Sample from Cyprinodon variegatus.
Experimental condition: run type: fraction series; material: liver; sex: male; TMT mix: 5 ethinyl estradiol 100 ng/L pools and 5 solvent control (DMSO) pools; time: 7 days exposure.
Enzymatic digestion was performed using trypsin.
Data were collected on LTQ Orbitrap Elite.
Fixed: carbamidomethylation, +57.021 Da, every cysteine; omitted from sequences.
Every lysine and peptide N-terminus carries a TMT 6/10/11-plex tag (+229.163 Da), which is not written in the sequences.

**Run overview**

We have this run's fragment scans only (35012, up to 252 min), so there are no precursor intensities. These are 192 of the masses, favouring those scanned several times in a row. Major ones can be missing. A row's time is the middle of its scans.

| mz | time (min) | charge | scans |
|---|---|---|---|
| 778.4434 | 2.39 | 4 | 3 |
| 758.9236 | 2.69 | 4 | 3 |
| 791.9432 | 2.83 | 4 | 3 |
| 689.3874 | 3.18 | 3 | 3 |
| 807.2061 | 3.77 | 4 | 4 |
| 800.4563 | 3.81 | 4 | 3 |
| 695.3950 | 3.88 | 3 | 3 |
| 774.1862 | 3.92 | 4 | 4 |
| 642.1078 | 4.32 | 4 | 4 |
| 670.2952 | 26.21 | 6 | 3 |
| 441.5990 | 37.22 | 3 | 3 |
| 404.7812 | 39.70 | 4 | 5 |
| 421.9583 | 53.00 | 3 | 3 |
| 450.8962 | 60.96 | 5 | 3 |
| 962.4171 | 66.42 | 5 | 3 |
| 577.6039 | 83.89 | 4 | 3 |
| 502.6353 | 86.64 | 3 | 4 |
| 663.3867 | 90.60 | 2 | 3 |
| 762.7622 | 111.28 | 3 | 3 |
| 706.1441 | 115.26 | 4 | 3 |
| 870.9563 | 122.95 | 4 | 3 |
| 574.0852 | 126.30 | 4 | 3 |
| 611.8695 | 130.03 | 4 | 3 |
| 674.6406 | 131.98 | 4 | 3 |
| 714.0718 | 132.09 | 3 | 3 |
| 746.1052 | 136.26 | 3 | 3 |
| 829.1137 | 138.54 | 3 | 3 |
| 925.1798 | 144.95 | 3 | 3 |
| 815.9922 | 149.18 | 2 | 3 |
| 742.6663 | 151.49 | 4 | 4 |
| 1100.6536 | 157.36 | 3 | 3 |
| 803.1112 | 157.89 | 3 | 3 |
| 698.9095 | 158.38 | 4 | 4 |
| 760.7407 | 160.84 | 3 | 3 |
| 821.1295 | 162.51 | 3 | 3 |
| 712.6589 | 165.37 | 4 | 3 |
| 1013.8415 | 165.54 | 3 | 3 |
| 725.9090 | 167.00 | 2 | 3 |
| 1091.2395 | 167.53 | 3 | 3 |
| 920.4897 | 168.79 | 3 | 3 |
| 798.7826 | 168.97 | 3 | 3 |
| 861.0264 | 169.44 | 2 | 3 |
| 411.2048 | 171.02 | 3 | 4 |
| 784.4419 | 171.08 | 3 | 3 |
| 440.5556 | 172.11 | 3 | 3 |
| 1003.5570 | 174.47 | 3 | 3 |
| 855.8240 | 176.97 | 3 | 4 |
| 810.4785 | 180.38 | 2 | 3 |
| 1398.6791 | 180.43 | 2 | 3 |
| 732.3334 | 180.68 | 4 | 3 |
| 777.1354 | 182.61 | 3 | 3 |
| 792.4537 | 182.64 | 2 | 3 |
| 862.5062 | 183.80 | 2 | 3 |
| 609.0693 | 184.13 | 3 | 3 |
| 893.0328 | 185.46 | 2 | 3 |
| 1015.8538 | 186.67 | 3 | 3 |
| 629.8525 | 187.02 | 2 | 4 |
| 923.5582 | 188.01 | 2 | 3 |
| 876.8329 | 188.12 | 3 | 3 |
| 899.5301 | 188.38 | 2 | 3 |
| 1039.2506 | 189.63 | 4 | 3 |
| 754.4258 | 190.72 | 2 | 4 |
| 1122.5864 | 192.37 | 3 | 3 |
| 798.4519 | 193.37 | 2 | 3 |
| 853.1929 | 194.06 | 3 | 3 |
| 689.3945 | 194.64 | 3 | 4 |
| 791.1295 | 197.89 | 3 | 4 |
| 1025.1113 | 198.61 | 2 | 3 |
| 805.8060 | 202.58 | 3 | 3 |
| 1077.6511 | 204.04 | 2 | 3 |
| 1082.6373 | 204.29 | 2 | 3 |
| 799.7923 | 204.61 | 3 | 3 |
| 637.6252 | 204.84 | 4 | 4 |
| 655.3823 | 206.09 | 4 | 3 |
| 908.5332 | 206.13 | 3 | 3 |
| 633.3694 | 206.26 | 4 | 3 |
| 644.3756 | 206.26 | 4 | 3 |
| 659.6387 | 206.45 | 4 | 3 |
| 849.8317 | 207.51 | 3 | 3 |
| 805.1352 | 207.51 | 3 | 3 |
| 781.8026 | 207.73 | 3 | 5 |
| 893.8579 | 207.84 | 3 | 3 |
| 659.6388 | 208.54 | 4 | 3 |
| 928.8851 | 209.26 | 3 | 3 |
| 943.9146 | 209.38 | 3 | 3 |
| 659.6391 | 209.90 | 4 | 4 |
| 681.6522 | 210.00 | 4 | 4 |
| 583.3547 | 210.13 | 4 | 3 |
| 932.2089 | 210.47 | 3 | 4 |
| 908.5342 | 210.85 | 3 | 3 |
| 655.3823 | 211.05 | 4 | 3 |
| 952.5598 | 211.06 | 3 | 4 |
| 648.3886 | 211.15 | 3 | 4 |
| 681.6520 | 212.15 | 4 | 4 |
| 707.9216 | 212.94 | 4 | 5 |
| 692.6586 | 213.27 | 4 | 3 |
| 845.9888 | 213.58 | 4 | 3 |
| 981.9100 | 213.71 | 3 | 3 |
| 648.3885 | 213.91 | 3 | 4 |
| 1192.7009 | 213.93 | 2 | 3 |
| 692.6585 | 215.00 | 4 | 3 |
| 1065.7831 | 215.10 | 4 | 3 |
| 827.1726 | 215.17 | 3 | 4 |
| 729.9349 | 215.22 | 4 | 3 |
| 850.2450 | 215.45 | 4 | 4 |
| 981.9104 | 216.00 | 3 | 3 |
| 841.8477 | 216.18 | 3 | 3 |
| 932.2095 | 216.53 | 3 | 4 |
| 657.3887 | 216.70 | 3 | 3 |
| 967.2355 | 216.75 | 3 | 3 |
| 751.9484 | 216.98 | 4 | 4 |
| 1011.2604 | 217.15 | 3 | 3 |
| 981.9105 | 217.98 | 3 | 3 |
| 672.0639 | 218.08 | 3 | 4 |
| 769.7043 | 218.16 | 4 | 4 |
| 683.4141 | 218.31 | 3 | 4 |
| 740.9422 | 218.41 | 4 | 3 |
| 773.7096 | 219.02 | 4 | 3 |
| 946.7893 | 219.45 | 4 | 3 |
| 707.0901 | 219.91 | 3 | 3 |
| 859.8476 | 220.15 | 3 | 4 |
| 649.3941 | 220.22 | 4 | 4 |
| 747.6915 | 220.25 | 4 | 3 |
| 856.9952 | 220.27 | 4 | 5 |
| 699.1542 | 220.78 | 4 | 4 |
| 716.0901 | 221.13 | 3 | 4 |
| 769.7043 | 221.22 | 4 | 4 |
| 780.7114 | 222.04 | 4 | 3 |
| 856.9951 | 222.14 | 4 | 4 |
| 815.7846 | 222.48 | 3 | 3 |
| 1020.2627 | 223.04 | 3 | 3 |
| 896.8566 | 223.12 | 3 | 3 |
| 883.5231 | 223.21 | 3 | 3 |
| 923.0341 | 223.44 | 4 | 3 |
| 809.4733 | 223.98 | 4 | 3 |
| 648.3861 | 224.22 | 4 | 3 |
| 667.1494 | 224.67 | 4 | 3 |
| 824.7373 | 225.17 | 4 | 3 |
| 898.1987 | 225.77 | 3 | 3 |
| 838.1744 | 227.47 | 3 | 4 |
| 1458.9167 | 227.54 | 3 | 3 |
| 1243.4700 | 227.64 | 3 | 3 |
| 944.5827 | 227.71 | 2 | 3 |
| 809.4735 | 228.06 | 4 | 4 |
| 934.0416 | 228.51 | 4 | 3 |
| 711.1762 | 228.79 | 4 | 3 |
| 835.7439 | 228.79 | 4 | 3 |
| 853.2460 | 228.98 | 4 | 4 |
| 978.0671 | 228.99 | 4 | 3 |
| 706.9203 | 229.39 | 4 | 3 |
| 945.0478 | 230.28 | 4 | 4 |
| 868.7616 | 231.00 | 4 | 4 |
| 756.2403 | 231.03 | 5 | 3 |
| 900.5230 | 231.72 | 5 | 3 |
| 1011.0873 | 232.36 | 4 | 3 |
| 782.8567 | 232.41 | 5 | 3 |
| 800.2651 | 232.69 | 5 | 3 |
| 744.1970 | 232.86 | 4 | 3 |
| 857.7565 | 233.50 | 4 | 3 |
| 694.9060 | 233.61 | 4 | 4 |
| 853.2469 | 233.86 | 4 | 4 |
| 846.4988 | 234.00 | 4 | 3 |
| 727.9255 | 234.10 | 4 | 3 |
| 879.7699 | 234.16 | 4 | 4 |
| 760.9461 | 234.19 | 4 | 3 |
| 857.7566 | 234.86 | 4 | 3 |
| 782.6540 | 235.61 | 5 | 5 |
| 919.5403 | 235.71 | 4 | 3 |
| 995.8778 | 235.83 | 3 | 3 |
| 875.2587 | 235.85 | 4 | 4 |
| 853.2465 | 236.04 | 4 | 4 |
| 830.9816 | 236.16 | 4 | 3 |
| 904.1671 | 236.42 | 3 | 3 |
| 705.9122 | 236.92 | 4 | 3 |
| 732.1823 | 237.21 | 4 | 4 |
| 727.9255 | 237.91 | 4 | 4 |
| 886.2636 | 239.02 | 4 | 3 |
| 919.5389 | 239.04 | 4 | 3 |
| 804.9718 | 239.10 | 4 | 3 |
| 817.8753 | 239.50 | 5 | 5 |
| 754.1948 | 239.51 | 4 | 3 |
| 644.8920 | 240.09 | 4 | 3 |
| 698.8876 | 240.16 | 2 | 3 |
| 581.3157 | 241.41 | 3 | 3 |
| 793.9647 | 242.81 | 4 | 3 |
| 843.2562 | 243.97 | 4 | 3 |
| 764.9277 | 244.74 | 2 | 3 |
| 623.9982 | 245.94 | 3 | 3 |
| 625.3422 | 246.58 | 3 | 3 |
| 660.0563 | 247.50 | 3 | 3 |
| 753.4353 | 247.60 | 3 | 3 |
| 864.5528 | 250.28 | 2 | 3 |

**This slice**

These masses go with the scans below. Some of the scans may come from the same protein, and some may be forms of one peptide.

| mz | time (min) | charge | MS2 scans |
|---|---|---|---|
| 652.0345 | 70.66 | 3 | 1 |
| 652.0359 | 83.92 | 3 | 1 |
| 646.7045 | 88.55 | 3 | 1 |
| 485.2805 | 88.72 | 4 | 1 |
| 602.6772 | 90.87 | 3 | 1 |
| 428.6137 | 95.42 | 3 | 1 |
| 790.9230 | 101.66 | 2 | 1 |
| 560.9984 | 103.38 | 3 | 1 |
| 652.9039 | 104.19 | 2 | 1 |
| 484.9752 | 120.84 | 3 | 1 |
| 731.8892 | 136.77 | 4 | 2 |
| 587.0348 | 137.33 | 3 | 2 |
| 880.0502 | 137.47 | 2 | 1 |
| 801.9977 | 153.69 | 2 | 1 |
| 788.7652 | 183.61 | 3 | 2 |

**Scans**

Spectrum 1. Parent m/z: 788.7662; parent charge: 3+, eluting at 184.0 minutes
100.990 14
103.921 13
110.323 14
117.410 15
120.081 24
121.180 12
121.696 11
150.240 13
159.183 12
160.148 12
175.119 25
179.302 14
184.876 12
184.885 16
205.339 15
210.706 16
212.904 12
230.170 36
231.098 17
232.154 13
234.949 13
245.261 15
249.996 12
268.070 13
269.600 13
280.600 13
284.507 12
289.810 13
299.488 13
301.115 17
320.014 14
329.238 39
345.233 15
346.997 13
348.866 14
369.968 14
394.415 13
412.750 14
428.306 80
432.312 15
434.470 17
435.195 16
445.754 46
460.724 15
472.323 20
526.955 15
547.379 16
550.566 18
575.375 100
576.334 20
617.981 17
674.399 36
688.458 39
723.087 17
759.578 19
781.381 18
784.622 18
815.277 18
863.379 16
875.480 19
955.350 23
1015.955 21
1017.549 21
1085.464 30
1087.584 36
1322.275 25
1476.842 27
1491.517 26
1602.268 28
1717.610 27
Peptide matches:
* VVFLTNSGTEANDLAMLIAR (prob. 0.90)
Annotation: b3 at 575.375; b2 at 428.306; b1 at 329.238; b4 at 688.458; y6 at 674.399; cleaved tag at 230.170; y10 at 1087.584; y1 at 175.119; imm F at 120.081; y4 at 472.323; internal AND at 301.115; a3 at 547.379

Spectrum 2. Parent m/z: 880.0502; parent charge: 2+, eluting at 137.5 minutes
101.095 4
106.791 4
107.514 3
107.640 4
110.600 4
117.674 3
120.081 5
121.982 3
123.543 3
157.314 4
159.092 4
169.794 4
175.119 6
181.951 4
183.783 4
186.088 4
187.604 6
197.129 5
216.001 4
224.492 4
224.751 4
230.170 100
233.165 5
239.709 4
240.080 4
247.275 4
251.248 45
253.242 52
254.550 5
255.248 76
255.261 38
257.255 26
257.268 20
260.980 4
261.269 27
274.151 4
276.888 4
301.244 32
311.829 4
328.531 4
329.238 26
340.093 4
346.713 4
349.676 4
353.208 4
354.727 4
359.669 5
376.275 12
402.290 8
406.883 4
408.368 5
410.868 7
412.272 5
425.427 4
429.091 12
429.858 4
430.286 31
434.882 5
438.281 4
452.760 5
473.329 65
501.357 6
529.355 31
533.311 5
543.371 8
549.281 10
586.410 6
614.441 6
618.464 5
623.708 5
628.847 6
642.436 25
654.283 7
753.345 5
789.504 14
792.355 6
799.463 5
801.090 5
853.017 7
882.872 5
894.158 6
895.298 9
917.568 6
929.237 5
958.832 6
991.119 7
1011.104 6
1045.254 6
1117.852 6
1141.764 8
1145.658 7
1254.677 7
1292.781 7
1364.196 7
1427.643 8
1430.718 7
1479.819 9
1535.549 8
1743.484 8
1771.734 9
Peptide matches:
* VTVLFAGQQIPK (prob. 0.99)
Annotation: cleaved tag at 230.170; y2 at 473.329; a1 at 301.244; b2 at 430.286; b3 at 529.355; b1 at 329.238; b4 at 642.436; b5 at 789.504; y1 at 376.275; a2 at 402.290; y3 at 586.410; a3 at 501.357; b7 at 917.568; a4 at 614.441; imm F at 120.081; b2-H2O at 412.272

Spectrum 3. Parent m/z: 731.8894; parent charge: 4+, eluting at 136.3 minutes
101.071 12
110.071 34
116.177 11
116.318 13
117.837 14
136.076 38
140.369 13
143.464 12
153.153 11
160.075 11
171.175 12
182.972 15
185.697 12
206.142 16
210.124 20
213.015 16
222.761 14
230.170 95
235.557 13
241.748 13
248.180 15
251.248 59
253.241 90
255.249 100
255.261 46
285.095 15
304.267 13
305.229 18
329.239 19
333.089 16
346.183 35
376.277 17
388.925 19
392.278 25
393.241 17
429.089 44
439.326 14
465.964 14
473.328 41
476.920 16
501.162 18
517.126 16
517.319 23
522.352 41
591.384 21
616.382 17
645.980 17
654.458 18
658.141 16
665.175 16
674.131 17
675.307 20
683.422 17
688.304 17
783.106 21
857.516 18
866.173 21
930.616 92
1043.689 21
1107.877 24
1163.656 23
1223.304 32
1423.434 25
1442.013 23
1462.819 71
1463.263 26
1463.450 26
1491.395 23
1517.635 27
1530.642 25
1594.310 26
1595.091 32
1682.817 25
Peptide matches:
* KPVFIHQGYMQYLWDVDGNR (prob. 0.90)
Annotation: cleaved tag at 230.170; b4 at 930.616; b5(2+) at 522.352; imm Y at 136.076; y3 at 346.183; imm H at 110.071; b3(2+) at 392.278; y6 at 675.307; b8(2+) at 683.422; imm Q at 101.071

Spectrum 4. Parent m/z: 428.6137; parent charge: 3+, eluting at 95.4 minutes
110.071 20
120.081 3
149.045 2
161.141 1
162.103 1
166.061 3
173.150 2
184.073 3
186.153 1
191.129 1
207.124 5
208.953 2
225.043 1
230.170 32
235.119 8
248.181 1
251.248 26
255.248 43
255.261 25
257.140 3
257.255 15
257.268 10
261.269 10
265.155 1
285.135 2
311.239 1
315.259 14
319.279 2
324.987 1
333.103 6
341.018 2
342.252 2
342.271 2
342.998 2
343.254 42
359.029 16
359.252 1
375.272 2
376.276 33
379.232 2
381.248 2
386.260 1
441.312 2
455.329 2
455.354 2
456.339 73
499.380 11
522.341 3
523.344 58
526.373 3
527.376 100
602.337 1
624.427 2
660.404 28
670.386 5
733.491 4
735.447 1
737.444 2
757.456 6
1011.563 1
Peptide matches:
* LLAPHFK (prob. 0.99)
Annotation: b3 at 527.376; b2 at 456.339; y2 at 523.344; b1 at 343.254; y1 at 376.276; cleaved tag at 230.170; y3 at 660.404; imm H at 110.071; a1 at 315.259; a3 at 499.380; internal PH at 235.119; y4 at 757.456; internal PH-CO at 207.124; imm F at 120.081; internal HF-CO at 257.140; b4 at 624.427; y4(2+) at 379.232; internal HF at 285.135; b5(2+) at 381.248; y1-NH3 at 359.252

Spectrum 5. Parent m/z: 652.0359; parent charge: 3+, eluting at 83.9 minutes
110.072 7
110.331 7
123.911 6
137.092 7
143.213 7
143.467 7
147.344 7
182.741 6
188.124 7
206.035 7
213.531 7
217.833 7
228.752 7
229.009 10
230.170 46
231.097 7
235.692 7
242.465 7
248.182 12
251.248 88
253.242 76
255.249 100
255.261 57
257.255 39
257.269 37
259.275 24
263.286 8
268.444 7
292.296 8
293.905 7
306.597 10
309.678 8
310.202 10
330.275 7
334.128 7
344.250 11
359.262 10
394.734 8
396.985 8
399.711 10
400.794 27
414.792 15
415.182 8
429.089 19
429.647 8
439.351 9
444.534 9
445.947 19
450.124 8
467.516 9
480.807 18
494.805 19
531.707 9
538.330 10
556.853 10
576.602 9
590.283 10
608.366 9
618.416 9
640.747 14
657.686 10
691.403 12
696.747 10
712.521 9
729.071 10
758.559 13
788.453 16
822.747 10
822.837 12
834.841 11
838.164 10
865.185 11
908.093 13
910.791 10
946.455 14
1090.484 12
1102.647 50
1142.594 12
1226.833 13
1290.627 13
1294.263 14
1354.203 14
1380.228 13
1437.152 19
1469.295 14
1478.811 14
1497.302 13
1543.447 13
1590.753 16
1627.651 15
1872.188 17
Peptide matches:
* KQICNPM(ox)TMK (prob. 0.90)
Annotation: b5 at 1102.647; cleaved tag at 230.170; b4(2+) at 494.805; y5-CH4SO at 788.453; b3(2+) at 414.792; y4-CH4SO at 691.403; y3 at 608.366

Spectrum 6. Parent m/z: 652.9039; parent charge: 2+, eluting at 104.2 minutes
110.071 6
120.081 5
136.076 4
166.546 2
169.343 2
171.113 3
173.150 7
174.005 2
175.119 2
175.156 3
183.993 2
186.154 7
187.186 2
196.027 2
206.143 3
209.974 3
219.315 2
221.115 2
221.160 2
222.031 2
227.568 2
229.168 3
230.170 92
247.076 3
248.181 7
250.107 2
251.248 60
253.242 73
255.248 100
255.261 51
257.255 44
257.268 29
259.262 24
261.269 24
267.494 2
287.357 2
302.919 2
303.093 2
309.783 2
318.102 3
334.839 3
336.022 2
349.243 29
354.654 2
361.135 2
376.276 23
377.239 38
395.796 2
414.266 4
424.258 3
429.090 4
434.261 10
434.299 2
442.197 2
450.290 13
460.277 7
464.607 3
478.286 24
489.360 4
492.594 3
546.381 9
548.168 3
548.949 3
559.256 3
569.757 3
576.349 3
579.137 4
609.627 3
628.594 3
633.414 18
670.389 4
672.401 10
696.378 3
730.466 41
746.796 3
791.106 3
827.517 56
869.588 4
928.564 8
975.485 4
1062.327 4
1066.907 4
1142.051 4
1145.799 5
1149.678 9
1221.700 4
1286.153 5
Peptide matches:
* FTPPSGLK (prob. 0.99)
Annotation: cleaved tag at 230.170; y6 at 827.517; y5 at 730.466; b1 at 377.239; a1 at 349.243; b2 at 478.286; y1 at 376.276; y4 at 633.414; a2 at 450.290; y3 at 546.381; y7 at 928.564; b2-H2O at 460.277; imm F at 120.081; y2 at 489.360; y6(2+) at 414.266

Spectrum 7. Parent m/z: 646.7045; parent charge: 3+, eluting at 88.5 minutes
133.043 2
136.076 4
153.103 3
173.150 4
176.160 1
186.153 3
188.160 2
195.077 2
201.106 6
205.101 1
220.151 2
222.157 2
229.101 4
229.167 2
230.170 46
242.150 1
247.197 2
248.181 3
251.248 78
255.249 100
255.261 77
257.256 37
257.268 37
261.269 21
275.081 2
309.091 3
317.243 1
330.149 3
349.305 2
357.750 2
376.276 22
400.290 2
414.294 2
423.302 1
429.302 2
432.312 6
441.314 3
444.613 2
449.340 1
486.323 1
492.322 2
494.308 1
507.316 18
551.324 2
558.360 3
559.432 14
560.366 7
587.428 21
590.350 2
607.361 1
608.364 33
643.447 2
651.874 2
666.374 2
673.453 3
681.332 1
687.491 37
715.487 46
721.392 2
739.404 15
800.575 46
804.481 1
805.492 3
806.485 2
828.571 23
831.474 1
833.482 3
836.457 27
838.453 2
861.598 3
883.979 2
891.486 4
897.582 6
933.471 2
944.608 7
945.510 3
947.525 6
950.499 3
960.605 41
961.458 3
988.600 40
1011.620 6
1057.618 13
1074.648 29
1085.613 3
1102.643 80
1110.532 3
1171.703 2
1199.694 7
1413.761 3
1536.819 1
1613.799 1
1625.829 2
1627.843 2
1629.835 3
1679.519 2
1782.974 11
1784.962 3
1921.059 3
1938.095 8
Peptide matches:
* KQICNPMTMK (prob. 0.99)
Annotation: b5 at 1102.643; cleaved tag at 230.170; a3 at 800.575; b2 at 715.487; a4 at 960.605; b4 at 988.600; a2 at 687.491; y3 at 608.364; a5 at 1074.648; y5 at 836.457; b3 at 828.571; y1 at 376.276; b1 at 587.428; y2 at 507.316; y4 at 739.404; a1 at 559.432; parent at 1938.095; b6 at 1199.694; b5-NH3 at 1085.613; internal PMT at 330.149; y7 at 1110.532; y6 at 950.499; a6 at 1171.703; imm C(cam) at 133.043; y6-NH3 at 933.471; y4-H2O at 721.392; y3-H2O at 590.350

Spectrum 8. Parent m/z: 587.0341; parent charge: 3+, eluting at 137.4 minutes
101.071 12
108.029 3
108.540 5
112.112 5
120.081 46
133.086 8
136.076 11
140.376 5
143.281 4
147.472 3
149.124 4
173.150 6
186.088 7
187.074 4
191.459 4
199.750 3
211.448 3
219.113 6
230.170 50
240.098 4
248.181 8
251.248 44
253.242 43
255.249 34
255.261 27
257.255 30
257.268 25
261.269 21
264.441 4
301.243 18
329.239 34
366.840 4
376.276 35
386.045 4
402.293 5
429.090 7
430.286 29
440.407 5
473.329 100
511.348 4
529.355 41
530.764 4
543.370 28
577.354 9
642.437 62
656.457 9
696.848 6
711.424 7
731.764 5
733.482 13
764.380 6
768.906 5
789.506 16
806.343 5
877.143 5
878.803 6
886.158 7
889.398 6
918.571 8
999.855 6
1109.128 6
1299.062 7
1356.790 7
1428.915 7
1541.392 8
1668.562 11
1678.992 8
The same neutral mass as scan 2, in a different charge state and at about the same time. Recurring here: that scan's b1, b2, b3, b4, b5, y1 and y2.
Peptide matches:
* VTVLFAGQQIPK (prob. 0.99)
Annotation: y2 at 473.329; b4 at 642.437; cleaved tag at 230.170; imm F at 120.081; b3 at 529.355; y1 at 376.276; b1 at 329.239; b2 at 430.286; a1 at 301.243; b5 at 789.506; imm Q at 101.071; a2 at 402.293; b3-H2O at 511.348

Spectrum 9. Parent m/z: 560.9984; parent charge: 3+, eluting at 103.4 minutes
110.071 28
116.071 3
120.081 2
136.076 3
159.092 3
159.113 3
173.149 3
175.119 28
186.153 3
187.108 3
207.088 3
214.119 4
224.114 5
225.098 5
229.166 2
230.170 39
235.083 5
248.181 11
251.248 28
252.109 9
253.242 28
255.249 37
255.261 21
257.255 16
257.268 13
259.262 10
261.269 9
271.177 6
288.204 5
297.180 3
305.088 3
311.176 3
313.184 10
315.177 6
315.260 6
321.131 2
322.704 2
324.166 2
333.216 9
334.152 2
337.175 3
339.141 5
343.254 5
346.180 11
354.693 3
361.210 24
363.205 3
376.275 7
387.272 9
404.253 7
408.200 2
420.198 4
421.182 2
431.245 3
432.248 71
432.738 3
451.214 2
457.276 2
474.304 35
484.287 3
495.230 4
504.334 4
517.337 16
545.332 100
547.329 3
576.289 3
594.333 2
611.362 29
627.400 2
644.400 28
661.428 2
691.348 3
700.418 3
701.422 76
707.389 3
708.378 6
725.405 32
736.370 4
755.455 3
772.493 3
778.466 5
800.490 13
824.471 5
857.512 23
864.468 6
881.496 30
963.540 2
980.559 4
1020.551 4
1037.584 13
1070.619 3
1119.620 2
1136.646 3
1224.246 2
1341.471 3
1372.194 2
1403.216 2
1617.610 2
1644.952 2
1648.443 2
Peptide matches:
* MALVGVGVNHSVLR (prob. 0.99)
Annotation: b3 at 545.332; b5 at 701.422; b2 at 432.248; cleaved tag at 230.170; y4 at 474.304; y6 at 725.405; y8 at 881.496; y5 at 611.362; y1 at 175.119; imm H at 110.071; b4 at 644.400; b1 at 361.210; b7 at 857.512; a3 at 517.337; y10 at 1037.584; b6 at 800.490; internal VGVG at 313.184; a1 at 333.216; internal NH at 252.109; y3 at 387.272; a2 at 404.253; y8-NH3 at 864.468; y2-NH3 at 271.177; y6-NH3 at 708.378; internal HS at 225.098; internal NH-CO at 224.114; internal NHS at 339.141; y7 at 824.471; y2 at 288.204; y9 at 980.559; internal VN at 214.119; y10-NH3 at 1020.551; a6 at 772.493; b9 at 1070.619; internal HS-H2O at 207.088; y6-NH3(2+) at 354.693; y6-H2O at 707.389; internal SV at 187.108; y8-NH3(2+) at 432.738; internal SV-CO at 159.113; y6(2+) at 363.205; y5-H2O(2+) at 297.180; y11 at 1136.646; y9-NH3 at 963.540; internal NHS-H2O at 321.131; internal HSV at 324.166; internal GVNH at 408.200; y4-NH3 at 457.276; y11-NH3 at 1119.620; y5-NH3 at 594.333

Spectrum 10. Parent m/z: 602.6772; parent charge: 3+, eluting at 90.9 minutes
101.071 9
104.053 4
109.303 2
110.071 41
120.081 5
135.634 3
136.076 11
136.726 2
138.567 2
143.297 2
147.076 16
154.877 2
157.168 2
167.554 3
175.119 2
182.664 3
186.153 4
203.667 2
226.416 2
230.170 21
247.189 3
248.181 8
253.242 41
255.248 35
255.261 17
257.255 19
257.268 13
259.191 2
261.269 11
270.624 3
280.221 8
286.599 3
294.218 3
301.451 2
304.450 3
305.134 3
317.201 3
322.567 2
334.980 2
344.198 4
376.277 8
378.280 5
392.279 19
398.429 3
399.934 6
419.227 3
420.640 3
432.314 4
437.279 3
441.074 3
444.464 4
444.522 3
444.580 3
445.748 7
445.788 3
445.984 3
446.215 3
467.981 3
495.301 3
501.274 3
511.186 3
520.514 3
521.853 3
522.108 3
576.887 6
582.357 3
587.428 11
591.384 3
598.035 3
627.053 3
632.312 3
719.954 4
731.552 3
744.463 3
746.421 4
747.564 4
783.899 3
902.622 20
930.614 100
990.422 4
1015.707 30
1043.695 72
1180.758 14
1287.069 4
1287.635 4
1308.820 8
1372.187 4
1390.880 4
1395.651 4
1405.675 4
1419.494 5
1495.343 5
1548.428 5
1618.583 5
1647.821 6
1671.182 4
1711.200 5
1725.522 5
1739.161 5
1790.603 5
Peptide matches:
* KPVFIHQGYMQ (prob. 0.90)
Annotation: b4 at 930.614; b5 at 1043.695; imm H at 110.071; a5 at 1015.707; cleaved tag at 230.170; a4 at 902.622; b3(2+) at 392.279; y1 at 147.076; b6 at 1180.758; imm Y at 136.076; b1 at 587.428; imm Q at 101.071; b7 at 1308.820; imm F at 120.081; imm M at 104.053; internal PVF at 344.198; b1(2+) at 294.218

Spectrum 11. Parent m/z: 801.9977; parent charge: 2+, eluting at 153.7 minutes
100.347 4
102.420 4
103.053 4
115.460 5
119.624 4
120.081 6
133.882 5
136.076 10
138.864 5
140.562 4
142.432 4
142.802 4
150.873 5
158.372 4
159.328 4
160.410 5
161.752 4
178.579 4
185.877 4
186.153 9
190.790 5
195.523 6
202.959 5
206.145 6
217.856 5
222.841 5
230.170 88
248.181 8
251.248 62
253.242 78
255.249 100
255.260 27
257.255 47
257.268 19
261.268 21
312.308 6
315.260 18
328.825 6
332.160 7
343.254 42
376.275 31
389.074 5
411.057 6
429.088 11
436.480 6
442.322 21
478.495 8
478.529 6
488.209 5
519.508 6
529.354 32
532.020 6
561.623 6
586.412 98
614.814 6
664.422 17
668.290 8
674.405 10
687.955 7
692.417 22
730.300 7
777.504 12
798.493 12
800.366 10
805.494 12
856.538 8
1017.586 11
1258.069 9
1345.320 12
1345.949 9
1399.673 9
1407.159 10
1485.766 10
Peptide matches:
* LVSYLPDPLK (prob. 0.99)
Annotation: y3 at 586.412; cleaved tag at 230.170; b1 at 343.254; b3 at 529.354; y1 at 376.275; b4 at 692.417; b2 at 442.322; a1 at 315.260; a4 at 664.422; y5 at 798.493; a5 at 777.504; b5 at 805.494; b7 at 1017.586; b4-H2O at 674.405; imm Y at 136.076

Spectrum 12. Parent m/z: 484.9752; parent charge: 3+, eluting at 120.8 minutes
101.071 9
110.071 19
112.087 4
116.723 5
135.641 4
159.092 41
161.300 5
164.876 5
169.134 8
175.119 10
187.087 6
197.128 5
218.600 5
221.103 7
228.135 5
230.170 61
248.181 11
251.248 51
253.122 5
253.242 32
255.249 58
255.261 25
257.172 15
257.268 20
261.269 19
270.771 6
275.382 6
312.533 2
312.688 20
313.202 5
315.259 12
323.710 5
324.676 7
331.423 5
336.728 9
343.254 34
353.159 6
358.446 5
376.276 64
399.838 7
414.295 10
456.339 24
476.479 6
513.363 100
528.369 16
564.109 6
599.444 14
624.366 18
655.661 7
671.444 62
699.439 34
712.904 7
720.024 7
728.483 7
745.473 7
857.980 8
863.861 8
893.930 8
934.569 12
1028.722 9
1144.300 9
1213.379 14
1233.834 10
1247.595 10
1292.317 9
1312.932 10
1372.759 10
Peptide matches:
* LLGWIQHK (prob. 0.85)
* something else (prob. 0.15)
Annotation: b3 at 513.363; y1 at 376.276; a4 at 671.444; cleaved tag at 230.170; imm W at 159.092; b1 at 343.254; b4 at 699.439; b2 at 456.339; y3-NH3(2+) at 312.688; imm H at 110.071; y3-NH3 at 624.366; y2(2+) at 257.172; a1 at 315.259; imm Q at 101.071

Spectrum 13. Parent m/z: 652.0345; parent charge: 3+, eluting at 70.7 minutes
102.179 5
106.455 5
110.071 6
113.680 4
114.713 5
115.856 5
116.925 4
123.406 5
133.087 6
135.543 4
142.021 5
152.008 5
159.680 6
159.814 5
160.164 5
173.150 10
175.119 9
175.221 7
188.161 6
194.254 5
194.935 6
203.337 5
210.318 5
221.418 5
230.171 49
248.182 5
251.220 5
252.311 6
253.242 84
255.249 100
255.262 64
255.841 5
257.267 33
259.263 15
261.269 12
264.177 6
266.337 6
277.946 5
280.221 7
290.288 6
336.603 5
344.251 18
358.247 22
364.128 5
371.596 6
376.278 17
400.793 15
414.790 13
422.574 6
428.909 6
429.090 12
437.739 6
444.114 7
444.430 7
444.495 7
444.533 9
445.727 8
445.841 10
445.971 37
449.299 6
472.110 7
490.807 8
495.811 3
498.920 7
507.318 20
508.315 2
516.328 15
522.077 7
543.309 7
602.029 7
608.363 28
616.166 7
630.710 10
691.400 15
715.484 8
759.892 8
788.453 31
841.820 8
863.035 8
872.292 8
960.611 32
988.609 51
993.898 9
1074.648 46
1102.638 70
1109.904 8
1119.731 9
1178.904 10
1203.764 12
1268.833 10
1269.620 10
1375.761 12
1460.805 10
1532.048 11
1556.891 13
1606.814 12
Same precursor as scan 5, but 13 min earlier. The peaks in common include scan 5's b3(2+), b5 and y3.
Peptide matches:
* KQICNPM(ox)TMK (prob. 0.99)
Annotation: b5 at 1102.638; b4 at 988.609; cleaved tag at 230.171; a5 at 1074.648; a4 at 960.611; y5-CH4SO at 788.453; y3 at 608.363; b2(2+) at 358.247; y2 at 507.318; y1 at 376.278; y4-CH4SO at 691.400; b3(2+) at 414.790; b2 at 715.484; b5-NH3(2+) at 543.309

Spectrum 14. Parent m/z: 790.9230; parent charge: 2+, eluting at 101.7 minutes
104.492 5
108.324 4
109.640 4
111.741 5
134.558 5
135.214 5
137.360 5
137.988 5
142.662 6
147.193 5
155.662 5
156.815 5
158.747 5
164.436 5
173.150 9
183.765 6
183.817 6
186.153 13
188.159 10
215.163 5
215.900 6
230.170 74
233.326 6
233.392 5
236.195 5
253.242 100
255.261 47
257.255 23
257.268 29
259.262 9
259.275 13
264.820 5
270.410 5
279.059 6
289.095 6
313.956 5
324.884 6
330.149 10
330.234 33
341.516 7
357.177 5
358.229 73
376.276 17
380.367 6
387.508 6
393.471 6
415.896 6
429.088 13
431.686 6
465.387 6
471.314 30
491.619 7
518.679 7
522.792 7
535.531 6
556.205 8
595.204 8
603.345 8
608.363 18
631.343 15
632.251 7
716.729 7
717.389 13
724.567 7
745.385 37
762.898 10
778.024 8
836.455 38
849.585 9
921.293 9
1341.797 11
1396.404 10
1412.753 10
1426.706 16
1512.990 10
Compared with scan 7, this peptide measures about 357.26 Da lighter. The peaks in common include scan 7's y1, y3 and y5. Shifted by that mass: that scan's b2 to 358.229 (b1 here), b3 to 471.314 (b2 here), b4 to 631.343 (b3 here), b5 to 745.385 (b4 here).
Peptide matches:
* QICNPMTMK (prob. 0.98)
Annotation: cleaved tag at 230.170; b1 at 358.229; y5 at 836.455; b4 at 745.385; a1 at 330.234; b2 at 471.314; y3 at 608.363; y1 at 376.276; b3 at 631.343; a4 at 717.389; internal PMT at 330.149; a3 at 603.345

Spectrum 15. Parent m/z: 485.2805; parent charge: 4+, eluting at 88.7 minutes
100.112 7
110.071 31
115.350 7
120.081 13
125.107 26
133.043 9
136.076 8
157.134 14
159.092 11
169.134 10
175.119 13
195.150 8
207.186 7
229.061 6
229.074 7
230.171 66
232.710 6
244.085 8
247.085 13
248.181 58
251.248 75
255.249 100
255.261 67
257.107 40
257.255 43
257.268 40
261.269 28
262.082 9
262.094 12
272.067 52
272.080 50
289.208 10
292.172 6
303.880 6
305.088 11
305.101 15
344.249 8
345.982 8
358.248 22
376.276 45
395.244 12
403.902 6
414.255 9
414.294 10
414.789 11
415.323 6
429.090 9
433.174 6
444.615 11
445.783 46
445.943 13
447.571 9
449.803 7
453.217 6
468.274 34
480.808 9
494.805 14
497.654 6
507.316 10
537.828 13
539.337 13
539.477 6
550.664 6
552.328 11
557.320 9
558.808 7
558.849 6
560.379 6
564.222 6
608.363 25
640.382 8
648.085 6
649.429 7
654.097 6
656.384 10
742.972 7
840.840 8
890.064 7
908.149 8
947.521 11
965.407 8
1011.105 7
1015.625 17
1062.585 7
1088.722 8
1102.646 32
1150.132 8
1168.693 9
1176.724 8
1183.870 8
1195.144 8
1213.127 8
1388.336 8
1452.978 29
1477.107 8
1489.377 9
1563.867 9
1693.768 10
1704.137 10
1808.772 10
The same neutral mass as scan 7, in a different charge state and at about the same time. Recurring here: that scan's b5, y1, y2 and y3.
Peptide matches:
* KQICNPMTMK (prob. 0.90)
Annotation: cleaved tag at 230.171; y1 at 376.276; b5 at 1102.646; y3 at 608.363; b2(2+) at 358.248; b4(2+) at 494.805; b3(2+) at 414.789; y2 at 507.316; imm C(cam) at 133.043

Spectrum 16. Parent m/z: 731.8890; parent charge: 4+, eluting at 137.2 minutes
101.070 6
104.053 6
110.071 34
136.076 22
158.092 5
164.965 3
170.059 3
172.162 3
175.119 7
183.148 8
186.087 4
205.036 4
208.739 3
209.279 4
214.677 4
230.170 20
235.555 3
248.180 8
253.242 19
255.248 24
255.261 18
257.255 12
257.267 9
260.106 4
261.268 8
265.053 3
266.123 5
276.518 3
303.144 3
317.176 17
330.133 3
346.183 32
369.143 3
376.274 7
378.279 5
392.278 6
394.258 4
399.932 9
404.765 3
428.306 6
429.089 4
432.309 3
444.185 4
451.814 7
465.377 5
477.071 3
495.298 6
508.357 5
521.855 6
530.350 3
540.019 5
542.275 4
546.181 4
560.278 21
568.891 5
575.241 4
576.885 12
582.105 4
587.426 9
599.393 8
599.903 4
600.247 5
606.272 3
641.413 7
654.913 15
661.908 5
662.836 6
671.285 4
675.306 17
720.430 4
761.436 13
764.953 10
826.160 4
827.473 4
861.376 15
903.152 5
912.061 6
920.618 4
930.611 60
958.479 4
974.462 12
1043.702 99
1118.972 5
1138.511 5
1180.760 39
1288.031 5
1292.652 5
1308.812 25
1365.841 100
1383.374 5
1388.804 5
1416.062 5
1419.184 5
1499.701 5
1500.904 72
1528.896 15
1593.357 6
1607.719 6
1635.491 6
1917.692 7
The same precursor as scan 3. Recurring here: scan 3's b3(2+), b4, y3 and y6.
Peptide matches:
* KPVFIHQGYMQYLWDVDGNR (prob. 0.99)
Annotation: b8 at 1365.841; b5 at 1043.702; a9 at 1500.904; b4 at 930.611; b6 at 1180.760; imm H at 110.071; y3 at 346.183; b7 at 1308.812; imm Y at 136.076; y5 at 560.278; cleaved tag at 230.170; y6 at 675.306; y7 at 861.376; b7(2+) at 654.913; b9 at 1528.896; y8 at 974.462; b9(2+) at 764.953; b1 at 587.426; y1 at 175.119; imm Q at 101.070; imm M at 104.053; b3(2+) at 392.278; y1-NH3 at 158.092; internal HQ at 266.123; b6(3+) at 394.258; y4-NH3 at 444.185; internal MQ at 260.106; internal QG at 186.087

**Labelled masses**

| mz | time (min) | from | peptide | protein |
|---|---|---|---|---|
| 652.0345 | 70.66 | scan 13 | KQICNPM(ox)TMK | Alanine--glyoxylate aminotransferase 2, mitochondrial (A0A3Q2D6X2) |
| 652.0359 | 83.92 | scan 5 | KQICNPM(ox)TMK | Alanine--glyoxylate aminotransferase 2, mitochondrial (A0A3Q2D6X2) |
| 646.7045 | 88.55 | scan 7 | KQICNPMTMK | Alanine--glyoxylate aminotransferase 2, mitochondrial (A0A3Q2D6X2) |
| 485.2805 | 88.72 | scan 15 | KQICNPMTMK | Alanine--glyoxylate aminotransferase 2, mitochondrial (A0A3Q2D6X2) |
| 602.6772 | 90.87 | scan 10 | KPVFIHQGYMQ | Alanine--glyoxylate aminotransferase 2, mitochondrial (A0A3Q2D6X2) |
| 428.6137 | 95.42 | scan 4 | LLAPHFK | Zgc:162396 (A0A3Q2EH43) |
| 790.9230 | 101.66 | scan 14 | QICNPMTMK | Alanine--glyoxylate aminotransferase 2, mitochondrial (A0A3Q2D6X2) |
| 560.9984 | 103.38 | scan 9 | MALVGVGVNHSVLR | Ubiquinol-cytochrome c reductase core protein 2a (A0A3Q2G269) |
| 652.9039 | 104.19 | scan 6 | FTPPSGLK | Zgc:162396 (A0A3Q2EH43) |
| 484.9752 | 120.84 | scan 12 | LLGWIQHK | Filamin-B-like (A0A3Q2DPS8) |
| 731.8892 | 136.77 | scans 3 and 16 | KPVFIHQGYMQYLWDVDGNR | Alanine--glyoxylate aminotransferase 2, mitochondrial (A0A3Q2D6X2) |
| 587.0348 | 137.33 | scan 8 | VTVLFAGQQIPK | Filamin-B-like (A0A3Q2DPS8) |
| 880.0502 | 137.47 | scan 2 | VTVLFAGQQIPK | Filamin-B-like (A0A3Q2DPS8) |
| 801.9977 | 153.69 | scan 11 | LVSYLPDPLK | Alanine--glyoxylate aminotransferase 2, mitochondrial (A0A3Q2D6X2) |
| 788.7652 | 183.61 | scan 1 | VVFLTNSGTEANDLAMLIAR | Alanine--glyoxylate aminotransferase 2, mitochondrial (A0A3Q2D6X2) |

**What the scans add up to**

- Scans 1, 3, 5, 7, 10, 11, 13, 14, 15 and 16: 6 peptides of Alanine--glyoxylate aminotransferase 2, mitochondrial (A0A3Q2D6X2). These scans cover residues 75-84, 90-109 and 159-188 of its 517 residues.
- Scans 2, 8 and 12: 2 peptides of Filamin-B-like (A0A3Q2DPS8). These scans cover residues 145-152 and 328-339 of its 2387 residues.
- Scans 4 and 6: 2 peptides of Zgc:162396 (A0A3Q2EH43). These scans cover residues 20-27 and 58-64 of its 272 residues.